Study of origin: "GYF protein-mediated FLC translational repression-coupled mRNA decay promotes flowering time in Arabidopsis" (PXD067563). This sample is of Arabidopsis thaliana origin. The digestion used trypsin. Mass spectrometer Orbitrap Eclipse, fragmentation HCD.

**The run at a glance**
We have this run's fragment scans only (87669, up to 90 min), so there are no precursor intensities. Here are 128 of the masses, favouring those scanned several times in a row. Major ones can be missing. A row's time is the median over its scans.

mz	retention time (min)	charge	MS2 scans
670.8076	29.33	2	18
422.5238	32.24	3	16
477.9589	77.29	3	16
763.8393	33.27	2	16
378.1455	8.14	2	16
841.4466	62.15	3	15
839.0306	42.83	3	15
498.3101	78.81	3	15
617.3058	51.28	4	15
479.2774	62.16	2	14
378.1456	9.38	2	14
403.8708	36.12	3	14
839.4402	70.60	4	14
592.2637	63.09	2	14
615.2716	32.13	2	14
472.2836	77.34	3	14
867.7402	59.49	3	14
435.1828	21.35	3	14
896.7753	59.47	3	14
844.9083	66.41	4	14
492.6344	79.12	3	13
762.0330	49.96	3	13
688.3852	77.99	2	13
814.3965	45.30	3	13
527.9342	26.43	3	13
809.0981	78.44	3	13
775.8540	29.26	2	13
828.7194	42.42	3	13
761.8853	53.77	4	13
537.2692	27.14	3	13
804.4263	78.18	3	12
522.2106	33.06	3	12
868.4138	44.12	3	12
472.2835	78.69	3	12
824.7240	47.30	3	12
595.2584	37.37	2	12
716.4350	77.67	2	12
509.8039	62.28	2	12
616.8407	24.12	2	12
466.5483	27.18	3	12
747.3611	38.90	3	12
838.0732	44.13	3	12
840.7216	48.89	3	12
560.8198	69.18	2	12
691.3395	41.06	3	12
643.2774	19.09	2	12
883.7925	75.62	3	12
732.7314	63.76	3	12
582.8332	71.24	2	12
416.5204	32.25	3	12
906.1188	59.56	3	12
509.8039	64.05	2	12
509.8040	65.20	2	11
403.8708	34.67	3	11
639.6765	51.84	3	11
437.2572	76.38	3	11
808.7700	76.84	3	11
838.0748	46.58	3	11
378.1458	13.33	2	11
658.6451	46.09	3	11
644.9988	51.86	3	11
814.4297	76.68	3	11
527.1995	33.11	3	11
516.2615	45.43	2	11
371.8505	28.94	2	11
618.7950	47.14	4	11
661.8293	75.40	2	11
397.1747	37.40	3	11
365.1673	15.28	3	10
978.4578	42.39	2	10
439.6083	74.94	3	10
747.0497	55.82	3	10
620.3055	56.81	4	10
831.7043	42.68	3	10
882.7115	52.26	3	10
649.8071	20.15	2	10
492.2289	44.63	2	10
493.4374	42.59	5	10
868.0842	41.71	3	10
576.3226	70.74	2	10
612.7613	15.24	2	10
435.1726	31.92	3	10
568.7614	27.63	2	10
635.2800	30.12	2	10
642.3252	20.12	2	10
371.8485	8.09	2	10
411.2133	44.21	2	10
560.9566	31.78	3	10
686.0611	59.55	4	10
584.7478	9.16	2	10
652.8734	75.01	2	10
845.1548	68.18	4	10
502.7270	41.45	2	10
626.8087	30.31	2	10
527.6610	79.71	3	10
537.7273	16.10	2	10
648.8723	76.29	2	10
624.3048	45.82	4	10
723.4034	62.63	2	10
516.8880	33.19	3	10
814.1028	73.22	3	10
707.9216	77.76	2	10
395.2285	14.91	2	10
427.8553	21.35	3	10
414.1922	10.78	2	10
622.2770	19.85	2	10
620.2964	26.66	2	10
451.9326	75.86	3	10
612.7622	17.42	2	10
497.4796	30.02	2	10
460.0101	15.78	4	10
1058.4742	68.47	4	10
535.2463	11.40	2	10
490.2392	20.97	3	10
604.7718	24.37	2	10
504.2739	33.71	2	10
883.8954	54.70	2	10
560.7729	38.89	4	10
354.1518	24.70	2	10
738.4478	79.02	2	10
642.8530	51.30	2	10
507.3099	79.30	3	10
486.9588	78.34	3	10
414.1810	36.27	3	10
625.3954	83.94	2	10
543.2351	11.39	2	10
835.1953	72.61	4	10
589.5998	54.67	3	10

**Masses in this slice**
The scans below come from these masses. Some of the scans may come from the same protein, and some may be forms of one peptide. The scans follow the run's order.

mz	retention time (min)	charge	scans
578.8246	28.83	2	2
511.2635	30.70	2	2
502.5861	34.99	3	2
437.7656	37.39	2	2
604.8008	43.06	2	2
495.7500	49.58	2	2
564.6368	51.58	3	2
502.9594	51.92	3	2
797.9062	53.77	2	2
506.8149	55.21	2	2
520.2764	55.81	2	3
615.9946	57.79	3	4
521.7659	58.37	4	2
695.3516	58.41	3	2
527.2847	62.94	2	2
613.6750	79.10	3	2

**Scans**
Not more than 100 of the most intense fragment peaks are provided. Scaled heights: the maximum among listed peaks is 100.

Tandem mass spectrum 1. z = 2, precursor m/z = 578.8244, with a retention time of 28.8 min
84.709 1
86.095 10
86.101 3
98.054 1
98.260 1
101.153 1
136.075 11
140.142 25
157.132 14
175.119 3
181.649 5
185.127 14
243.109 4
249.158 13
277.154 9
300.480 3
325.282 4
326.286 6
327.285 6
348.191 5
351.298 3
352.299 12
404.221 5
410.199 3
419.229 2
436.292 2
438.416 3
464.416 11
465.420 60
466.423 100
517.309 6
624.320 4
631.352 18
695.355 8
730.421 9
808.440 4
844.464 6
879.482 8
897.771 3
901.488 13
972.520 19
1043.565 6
Annotation: 86.10 (immonium L/I); 157.13 (a2+); 175.12 (y1+); 185.13 (b2+); 243.11 (internal-AGN); 404.22 (y3+); 410.20 (b5-NH3+); 517.31 (y4+); 631.35 (y5+); 730.42 (y6+); 844.46 (y7+); 901.49 (y8+); 972.52 (y9+); 1043.57 (y10+)
Top hit: LAAGNVNLQTR, 99%
Source protein: Anthranilate synthase alpha subunit 1, chloroplastic (ASA1, P32068)
Probable second peptide in the scan: LYAIATTSTSK (2+, m/z 578.32): 277.15 (b2+); 348.19 (b3+); 624.32 (y6+); 695.36 (y7+); 808.44 (y8+); 879.48 (y9+)

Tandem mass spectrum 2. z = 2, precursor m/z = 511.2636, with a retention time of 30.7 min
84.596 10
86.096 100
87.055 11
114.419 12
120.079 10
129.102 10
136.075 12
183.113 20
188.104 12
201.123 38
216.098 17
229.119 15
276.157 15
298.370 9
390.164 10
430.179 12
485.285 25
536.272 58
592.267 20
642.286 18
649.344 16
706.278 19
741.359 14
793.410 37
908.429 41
Annotation: 86.10 (immonium L/I); 129.10 (y1-H2O+); 136.08 (immonium Y); 201.12 (a2+); 229.12 (b2+); 276.16 (y2+); 390.16 (internal-PYE); 536.27 (y4+); 649.34 (y5+); 793.41 (y7+); 908.43 (y8+)
Top hit: LDGSLPYEK, 99%
Source protein: Anthranilate synthase alpha subunit 1, chloroplastic (ASA1, P32068)

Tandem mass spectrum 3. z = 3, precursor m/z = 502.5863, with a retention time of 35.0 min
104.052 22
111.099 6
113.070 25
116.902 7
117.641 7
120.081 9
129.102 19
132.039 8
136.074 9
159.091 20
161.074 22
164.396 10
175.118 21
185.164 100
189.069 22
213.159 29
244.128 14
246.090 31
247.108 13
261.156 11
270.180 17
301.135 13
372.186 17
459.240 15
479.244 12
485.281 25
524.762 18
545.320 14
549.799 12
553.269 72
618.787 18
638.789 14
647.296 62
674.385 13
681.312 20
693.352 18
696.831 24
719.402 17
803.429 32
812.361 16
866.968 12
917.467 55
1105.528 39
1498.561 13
Annotation: 104.05 (immonium M); 161.07 (internal-GM-CO); 175.12 (y1+); 185.16 (a2+); 189.07 (internal-GM); 213.16 (b2+); 246.09 (internal-MN); 270.18 (b3+); 459.24 (y7++); 524.76 (y8++); 553.27 (y9++); 618.79 (y10++); 638.79 (y11-NH3++); 647.30 (y11++); 674.39 (y5+); 696.83 (y12++); 803.43 (y6+); 917.47 (y7+); 1105.53 (y9+)
Top hit: IVGMGMNEEELKR, 99%
Source protein: Methyltransferase type 11 domain-containing protein (At4g29590, A0A178UTX2)

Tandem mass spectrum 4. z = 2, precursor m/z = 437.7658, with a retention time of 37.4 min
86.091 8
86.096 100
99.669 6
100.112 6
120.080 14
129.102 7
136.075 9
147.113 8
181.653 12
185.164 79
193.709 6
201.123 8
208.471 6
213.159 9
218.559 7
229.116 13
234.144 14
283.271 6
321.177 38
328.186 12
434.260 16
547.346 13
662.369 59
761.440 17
Annotation: 86.10 (immonium L/I); 129.10 (y1-H2O+); 147.11 (y1+); 185.16 (a2+); 201.12 (internal-IS); 213.16 (b2+); 229.12 (internal-DL); 234.14 (y2+); 321.18 (y3+); 328.19 (b3+); 434.26 (y4+); 547.35 (y5+); 662.37 (y6+); 761.44 (y7+)
Top hit: LVDLISSK, 95%
Source protein: hypothetical protein (AT9943_LOCUS3775, A0A7G2E1W3)

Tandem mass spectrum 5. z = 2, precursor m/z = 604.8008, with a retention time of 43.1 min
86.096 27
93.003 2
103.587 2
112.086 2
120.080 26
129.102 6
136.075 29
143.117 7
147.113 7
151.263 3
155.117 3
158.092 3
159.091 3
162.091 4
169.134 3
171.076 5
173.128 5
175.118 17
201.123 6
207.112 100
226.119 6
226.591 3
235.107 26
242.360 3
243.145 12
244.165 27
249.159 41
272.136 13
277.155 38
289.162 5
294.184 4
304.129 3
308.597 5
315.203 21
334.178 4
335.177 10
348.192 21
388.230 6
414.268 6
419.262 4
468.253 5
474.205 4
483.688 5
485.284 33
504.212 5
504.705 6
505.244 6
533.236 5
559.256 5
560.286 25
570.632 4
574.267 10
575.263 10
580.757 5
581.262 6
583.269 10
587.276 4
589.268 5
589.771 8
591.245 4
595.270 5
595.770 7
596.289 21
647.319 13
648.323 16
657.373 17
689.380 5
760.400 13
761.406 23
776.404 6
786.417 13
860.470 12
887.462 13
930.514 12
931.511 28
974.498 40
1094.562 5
Annotation: 120.08 (immonium F); 129.10 (y1-H2O+); 147.11 (y1+); 159.09 (immonium W); 207.11 (a2+); 235.11 (b2+); 244.17 (y2+); 304.13 (b3-H2O+); 315.20 (y3+); 414.27 (y4+); 591.25 (b6-H2O+); 596.29 (prec-NH3++); 657.37 (y6+); 786.42 (y7+); 887.46 (y8+); 974.50 (y9+)
Top hit: SFSTEGWVAPK, 99%
Source protein: 3-oxoacyl-[acyl-carrier-protein] synthase II, chloroplastic (KAS2, Q9C9P4)
Probable second peptide in the scan: IYAVISPQMGK (2+, m/z 603.83): 277.16 (b2+); 335.18 (y3+); 348.19 (b3+); 560.29 (y5+); 647.32 (y6+); 760.40 (y7+); 930.51 (y9+)

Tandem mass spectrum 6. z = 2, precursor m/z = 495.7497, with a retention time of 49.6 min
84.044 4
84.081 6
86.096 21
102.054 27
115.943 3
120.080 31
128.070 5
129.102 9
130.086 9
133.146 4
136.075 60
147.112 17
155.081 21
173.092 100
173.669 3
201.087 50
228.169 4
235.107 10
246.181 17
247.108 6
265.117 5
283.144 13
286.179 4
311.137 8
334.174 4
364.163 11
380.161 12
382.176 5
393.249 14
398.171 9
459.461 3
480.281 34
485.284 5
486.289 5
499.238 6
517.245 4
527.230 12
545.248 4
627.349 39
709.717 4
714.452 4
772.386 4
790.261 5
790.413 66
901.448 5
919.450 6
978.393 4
Annotation: 84.04 (immonium E-H2O); 84.08 (immonium K-NH3); 102.05 (immonium E); 120.08 (immonium F); 129.10 (y1-H2O+); 130.09 (y1-NH3+); 136.08 (immonium Y); 147.11 (y1+); 173.09 (a2+); 201.09 (b2+); 228.17 (y2-H2O+); 235.11 (internal-FS); 246.18 (y2+); 283.14 (internal-YF-CO); 311.14 (internal-YF); 334.17 (internal-SFV); 364.16 (internal-FSF-H2O); 380.16 (internal-YFS-H2O); 382.18 (internal-FSF); 393.25 (y3+); 398.17 (internal-YFS); 480.28 (y4+); 627.35 (y5+); 790.41 (y6+); 901.45 (y7-H2O+); 919.45 (y7+)
Top hit: AEYFSFVK, 99%
Source protein: Thiocyanate methyltransferase 1 (HOL1, Q0WP12) (or a close relative)

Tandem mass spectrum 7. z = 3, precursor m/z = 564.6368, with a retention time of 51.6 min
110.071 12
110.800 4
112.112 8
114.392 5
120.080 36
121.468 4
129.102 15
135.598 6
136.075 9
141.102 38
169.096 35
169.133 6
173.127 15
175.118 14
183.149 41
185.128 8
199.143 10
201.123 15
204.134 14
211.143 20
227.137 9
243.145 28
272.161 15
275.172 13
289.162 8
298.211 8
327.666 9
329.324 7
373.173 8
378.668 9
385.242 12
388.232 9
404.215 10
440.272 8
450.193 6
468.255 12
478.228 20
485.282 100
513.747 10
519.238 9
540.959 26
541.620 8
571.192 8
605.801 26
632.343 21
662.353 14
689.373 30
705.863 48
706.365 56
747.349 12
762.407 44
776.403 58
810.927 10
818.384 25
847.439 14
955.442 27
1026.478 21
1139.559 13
Annotation: 110.07 (immonium H); 129.10 (y1-H2O+); 141.10 (a2+); 169.10 (b2+); 204.13 (y2+); 272.16 (internal-SLA); 275.17 (y3+); 298.21 (internal-LAL); 385.24 (internal-LSLA); 404.22 (y4+); 478.23 (y9++); 513.75 (y10++); 519.24 (y5+); 540.96 (y16+++); 605.80 (y12++); 662.35 (y13++); 705.86 (y14++); 706.37 (y14++ M+1); 747.35 (y7+); 762.41 (y15++); 810.93 (y16++); 818.38 (y8+); 955.44 (y9+); 1026.48 (y10+); 1139.56 (y11+)
Top hit: APLSLALAHADIDEAGK, 99%
Source protein: Cytochrome b6-f complex iron-sulfur subunit, chloroplastic (petC, Q9ZR03)

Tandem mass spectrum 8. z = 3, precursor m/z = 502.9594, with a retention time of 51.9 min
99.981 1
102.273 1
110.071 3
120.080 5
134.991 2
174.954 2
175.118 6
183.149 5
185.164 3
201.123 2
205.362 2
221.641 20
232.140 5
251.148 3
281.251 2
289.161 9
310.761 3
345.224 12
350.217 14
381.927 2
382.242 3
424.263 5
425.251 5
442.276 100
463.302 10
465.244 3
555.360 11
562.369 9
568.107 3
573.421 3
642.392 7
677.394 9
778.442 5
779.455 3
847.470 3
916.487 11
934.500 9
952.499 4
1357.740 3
Annotation: 110.07 (immonium H); 175.12 (y1+); 185.16 (a2+); 201.12 (internal-SL); 221.64 (y4++); 232.14 (y2+); 251.15 (internal-HL); 345.22 (y3+); 350.22 (b3+); 424.26 (y4-H2O+); 425.25 (y4-NH3+); 442.28 (y4+); 463.30 (b4+); 465.24 (internal-HLVD); 555.36 (y5+); 562.37 (b5+); 642.39 (y6+); 677.39 (b6+); 778.44 (b7+); 847.47 (b8-H2O+); 934.50 (b9-H2O+); 952.50 (b9+)
Top hit: IVHLVDTSSLPLGR, 99%
Source protein: Thiocyanate methyltransferase 1 (HOL1, Q0WP12)

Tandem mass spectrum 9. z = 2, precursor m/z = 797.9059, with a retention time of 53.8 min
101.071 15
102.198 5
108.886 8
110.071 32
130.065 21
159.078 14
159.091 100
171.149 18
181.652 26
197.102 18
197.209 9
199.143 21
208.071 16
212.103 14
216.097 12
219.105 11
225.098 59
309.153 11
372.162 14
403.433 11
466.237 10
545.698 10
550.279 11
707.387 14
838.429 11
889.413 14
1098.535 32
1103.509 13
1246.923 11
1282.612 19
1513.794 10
Annotation: 101.07 (immonium Q); 171.15 (a2+); 199.14 (b2+); 707.39 (y6+); 838.43 (y7+); 1098.54 (y9+); 1282.61 (y11+)
Top hit: VVNPSPYMGYLQAR, 90%
Source protein: Anthranilate synthase alpha subunit 1, chloroplastic (ASA1, P32068)

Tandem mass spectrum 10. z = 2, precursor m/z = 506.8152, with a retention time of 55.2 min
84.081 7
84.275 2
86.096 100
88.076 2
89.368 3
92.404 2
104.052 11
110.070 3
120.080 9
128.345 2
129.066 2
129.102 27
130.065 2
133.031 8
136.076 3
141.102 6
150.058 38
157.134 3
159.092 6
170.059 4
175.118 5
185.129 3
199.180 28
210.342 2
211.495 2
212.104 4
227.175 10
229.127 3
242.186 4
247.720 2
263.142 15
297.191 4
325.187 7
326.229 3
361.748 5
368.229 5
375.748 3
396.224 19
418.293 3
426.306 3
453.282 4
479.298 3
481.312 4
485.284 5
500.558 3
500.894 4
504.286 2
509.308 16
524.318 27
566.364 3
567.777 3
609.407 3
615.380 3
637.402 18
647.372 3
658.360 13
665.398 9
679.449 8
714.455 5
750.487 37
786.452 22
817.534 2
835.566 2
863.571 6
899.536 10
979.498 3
Annotation: 84.08 (immonium K-NH3); 86.10 (immonium L/I); 104.05 (immonium M); 150.06 (y1+); 157.13 (internal-LA-CO); 185.13 (internal-LA); 199.18 (a2+); 212.10 (internal-PGG); 227.18 (b2+); 242.19 (internal-LK); 263.14 (y2+); 325.19 (internal-PGGL); 375.75 (b8++); 396.22 (internal-PGGLA); 504.29 (y5+); 509.31 (internal-PGGLAL); 566.36 (b6+); 658.36 (y7+); 679.45 (b7+); 750.49 (b8+); 786.45 (y8+); 863.57 (b9+); 899.54 (y9+)
Top hit: ILKPGGLALM, 99%
Source protein: Methyltransferase type 11 domain-containing protein (At4g29590, A0A178UTX2)

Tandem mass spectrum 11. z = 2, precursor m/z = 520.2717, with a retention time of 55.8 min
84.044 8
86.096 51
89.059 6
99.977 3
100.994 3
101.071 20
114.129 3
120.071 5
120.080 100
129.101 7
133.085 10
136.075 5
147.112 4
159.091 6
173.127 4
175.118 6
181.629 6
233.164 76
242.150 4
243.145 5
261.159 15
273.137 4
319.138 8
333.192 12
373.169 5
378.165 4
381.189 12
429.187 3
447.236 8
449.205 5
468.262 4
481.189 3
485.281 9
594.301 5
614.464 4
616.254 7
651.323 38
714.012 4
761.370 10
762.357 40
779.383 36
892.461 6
Annotation: 84.04 (immonium Q-NH3); 86.10 (immonium L/I); 101.07 (immonium Q); 120.08 (immonium F); 129.10 (y1-H2O+); 147.11 (y1+); 159.09 (immonium W); 233.16 (a2+); 242.15 (internal-LQ); 243.15 (b2-H2O+); 261.16 (b2+); 319.14 (internal-GFN); 333.19 (y2+); 447.24 (y3+); 594.30 (y4+); 651.32 (y5+); 762.36 (y6-NH3+); 779.38 (y6+); 892.46 (y7+)
Top hit: FLQGFNWK, 99%
Source protein: Dihomomethionine N-hydroxylase (CYP79F1, Q949U1) (or a close relative)

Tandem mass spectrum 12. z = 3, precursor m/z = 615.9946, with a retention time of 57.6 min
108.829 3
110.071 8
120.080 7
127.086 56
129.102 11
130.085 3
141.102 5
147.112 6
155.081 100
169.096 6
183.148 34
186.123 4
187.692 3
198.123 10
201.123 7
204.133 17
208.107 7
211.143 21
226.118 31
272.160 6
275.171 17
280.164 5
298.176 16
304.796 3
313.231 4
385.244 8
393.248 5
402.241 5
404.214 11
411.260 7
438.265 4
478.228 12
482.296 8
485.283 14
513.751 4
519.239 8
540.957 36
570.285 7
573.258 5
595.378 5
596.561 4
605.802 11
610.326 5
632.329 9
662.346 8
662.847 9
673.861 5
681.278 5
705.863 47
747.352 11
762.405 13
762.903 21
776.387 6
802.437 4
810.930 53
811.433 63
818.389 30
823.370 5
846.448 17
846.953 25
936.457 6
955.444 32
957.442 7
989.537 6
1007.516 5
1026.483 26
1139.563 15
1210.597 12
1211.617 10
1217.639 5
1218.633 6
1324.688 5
Compared with scan 7, this peptide measures about 154.07 Da heavier. The peaks in common include that scan's y10++, y11+, y12++, y13++, y14++, y15++, y16++ and y16+++.
Annotation: 110.07 (immonium H); 127.09 (a2+); 129.10 (y1-H2O+); 130.09 (y1-NH3+); 141.10 (internal-PA-CO); 147.11 (y1+); 155.08 (b2+); 169.10 (internal-PA); 183.15 (internal-PL-CO); 186.12 (y2-H2O+); 198.12 (a3+); 201.12 (internal-LS); 204.13 (y2+); 208.11 (b3-H2O+); 211.14 (internal-PL); 226.12 (b3+); 272.16 (internal-SLA); 275.17 (y3+); 280.16 (internal-PLS-H2O); 298.18 (internal-PLS); 385.24 (internal-LSLA); 404.21 (y4+); 411.26 (internal-PLSL); 478.23 (y9++); 482.30 (internal-PLSLA); 513.75 (y10++); 519.24 (y5+); 540.96 (y16+++); 570.29 (y11++); 595.38 (internal-PLSLAL); 605.80 (y12++); 610.33 (prec-NH3+++); 632.33 (y6+); 662.35 (y13++); 662.85 (y13++ M+1); 705.86 (y14++); 747.35 (y7+); 762.41 (y15++); 762.90 (y15++ M+1); 810.93 (y16++); 811.43 (y16++ M+1); 818.39 (y8+); 846.45 (y17++); 846.95 (y17++ M+1); 955.44 (y9+); 1026.48 (y10+); 1139.56 (y11+); 1210.60 (y12+)
Top hit: GPAPLSLALAHADIDEAGK, 99%
Source protein: Cytochrome b6-f complex iron-sulfur subunit, chloroplastic (petC, Q9ZR03)

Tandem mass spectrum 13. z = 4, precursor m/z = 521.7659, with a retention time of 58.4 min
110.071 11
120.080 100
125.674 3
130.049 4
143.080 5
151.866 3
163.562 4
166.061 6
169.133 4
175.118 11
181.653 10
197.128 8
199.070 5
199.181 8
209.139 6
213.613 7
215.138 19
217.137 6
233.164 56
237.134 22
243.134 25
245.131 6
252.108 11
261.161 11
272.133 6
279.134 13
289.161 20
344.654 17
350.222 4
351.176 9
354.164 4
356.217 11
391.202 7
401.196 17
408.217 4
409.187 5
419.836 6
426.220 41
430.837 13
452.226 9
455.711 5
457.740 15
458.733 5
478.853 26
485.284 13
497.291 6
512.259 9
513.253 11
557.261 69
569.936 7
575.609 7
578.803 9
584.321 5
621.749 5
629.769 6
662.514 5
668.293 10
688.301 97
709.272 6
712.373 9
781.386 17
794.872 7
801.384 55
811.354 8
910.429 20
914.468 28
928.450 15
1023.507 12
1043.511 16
Annotation: 110.07 (immonium H); 120.08 (immonium F); 175.12 (y1+); 209.14 (internal-VH-CO); 213.61 (y3++); 215.14 (internal-EL-CO); 217.14 (internal-LM-CO); 233.16 (a2+); 237.13 (internal-VH); 243.13 (internal-EL); 245.13 (internal-LM); 252.11 (internal-HN); 261.16 (b2+); 272.13 (y2-NH3+); 279.13 (y4++); 289.16 (y2+); 344.65 (y5++); 351.18 (internal-VHN); 356.22 (internal-LEL); 391.20 (b7-H2O++); 401.20 (y6++); 426.22 (y3+); 452.23 (internal-VHNT); 457.74 (y7++); 497.29 (b4+); 513.25 (y8-H2O++); 557.26 (y4+); 575.61 (y14+++); 578.80 (y9++); 688.30 (y5+); 712.37 (b6+); 801.38 (y6+); 914.47 (y7+); 928.45 (b8+); 1043.51 (y8+)
Top hit: FIVHNTSELELLMMHNR, 99%
Source protein: Large ribosomal subunit protein eL32y (RPL32B, Q9FHG2)

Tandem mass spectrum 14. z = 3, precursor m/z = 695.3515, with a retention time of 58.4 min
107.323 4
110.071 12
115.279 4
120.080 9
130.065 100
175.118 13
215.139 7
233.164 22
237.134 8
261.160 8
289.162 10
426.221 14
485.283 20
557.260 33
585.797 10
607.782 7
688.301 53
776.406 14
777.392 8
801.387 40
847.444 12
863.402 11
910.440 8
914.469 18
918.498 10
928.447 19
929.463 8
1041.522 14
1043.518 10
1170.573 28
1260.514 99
The same neutral mass as scan 13, in a different charge state and at about the same time. The peaks in common include scan 13's y1+, y2+, y3+, y4+, y5+, y6+, y7+ and y8+.
Annotation: 110.07 (immonium H); 120.08 (immonium F); 175.12 (y1+); 233.16 (a2+); 237.13 (internal-VH); 261.16 (b2+); 289.16 (y2+); 426.22 (y3+); 557.26 (y4+); 585.80 (b10++); 688.30 (y5+); 801.39 (y6+); 910.44 (b8-H2O+); 914.47 (y7+); 928.45 (b8+); 1041.52 (b9+); 1043.52 (y8+); 1170.57 (b10+)
Top hit: FIVHNTSELELLMMHNR, 99%
Source protein: Large ribosomal subunit protein eL32y (RPL32B, Q9FHG2)

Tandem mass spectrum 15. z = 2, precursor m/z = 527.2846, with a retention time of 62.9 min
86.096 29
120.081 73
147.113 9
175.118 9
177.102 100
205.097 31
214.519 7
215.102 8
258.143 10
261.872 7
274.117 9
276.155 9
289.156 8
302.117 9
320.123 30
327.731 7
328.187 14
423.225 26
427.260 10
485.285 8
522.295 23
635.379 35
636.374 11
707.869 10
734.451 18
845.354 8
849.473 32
Annotation: 86.10 (immonium L/I); 120.08 (immonium F); 147.11 (y1+); 177.10 (a2+); 205.10 (b2+); 215.10 (internal-DV); 258.14 (y2-H2O+); 276.16 (y2+); 302.12 (b3-H2O+); 320.12 (b3+); 328.19 (internal-DVL); 423.23 (y3+); 522.30 (y4+); 635.38 (y5+); 734.45 (y6+); 849.47 (y7+)
Top hit: GFDVLVFEK, 99%
Source protein: Zeaxanthin epoxidase, chloroplastic (ZEP, Q9FGC7)

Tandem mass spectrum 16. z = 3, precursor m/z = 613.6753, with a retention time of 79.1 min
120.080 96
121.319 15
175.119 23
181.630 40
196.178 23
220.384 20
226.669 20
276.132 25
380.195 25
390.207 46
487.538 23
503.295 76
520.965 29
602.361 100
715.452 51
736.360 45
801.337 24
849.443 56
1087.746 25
Annotation: 120.08 (immonium F); 175.12 (y1+); 276.13 (internal-FQ); 380.20 (b3+); 390.21 (y3+); 503.30 (y4+); 602.36 (y5+); 715.45 (y6+); 736.36 (b7+); 849.44 (b8+)
Top hit: EHILAGDIFQIVLSQR, 99%
Source protein: Anthranilate synthase alpha subunit 1, chloroplastic (ASA1, P32068) (or a close relative)

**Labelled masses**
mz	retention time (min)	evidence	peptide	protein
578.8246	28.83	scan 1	LAAGNVNLQTR	ASA1
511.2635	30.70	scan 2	LDGSLPYEK	ASA1
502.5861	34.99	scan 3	IVGMGMNEEELKR	Methyltransferase type 11 domain-containing protein (A0A178UTX2)
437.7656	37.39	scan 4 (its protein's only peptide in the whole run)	LVDLISSK	hypothetical protein (A0A7G2E1W3) (rests on one peptide)
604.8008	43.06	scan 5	SFSTEGWVAPK	KAS2
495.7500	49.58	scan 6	AEYFSFVK	HOL1 (or a close relative)
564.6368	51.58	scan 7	APLSLALAHADIDEAGK	petC
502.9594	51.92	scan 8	IVHLVDTSSLPLGR	HOL1
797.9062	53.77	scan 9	VVNPSPYMGYLQAR	ASA1
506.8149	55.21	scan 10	ILKPGGLALM	Methyltransferase type 11 domain-containing protein (A0A178UTX2)
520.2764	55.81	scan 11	FLQGFNWK	CYP79F1 (or a close relative)
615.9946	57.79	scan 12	GPAPLSLALAHADIDEAGK	petC
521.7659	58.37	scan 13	FIVHNTSELELLMMHNR	RPL32B
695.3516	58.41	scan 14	FIVHNTSELELLMMHNR	RPL32B
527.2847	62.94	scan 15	GFDVLVFEK	ZEP
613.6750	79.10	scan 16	EHILAGDIFQIVLSQR	ASA1 (or a close relative)

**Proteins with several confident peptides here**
- Scans 1, 2, 9 and 16: 4 peptides of Anthranilate synthase alpha subunit 1, chloroplastic (ASA1, P32068). These scans cover residues 251-259, 283-293, 318-333 and 351-364 of its 595 residues. 1 of the peptides could also come from a close relative.
- Scans 3 and 10: 2 peptides of Methyltransferase type 11 domain-containing protein (At4g29590, A0A178UTX2). These scans cover residues 180-192 and 242-251 of its 317 residues.
- Scans 6 and 8: 2 peptides of Thiocyanate methyltransferase 1 (HOL1, Q0WP12). These scans cover residues 56-69 and 114-121 of its 227 residues. 1 of the peptides could also come from a close relative.
- Scans 7 and 12: 2 peptides of Cytochrome b6-f complex iron-sulfur subunit, chloroplastic (petC, Q9ZR03). These scans cover residues 191-209 of its 229 residues.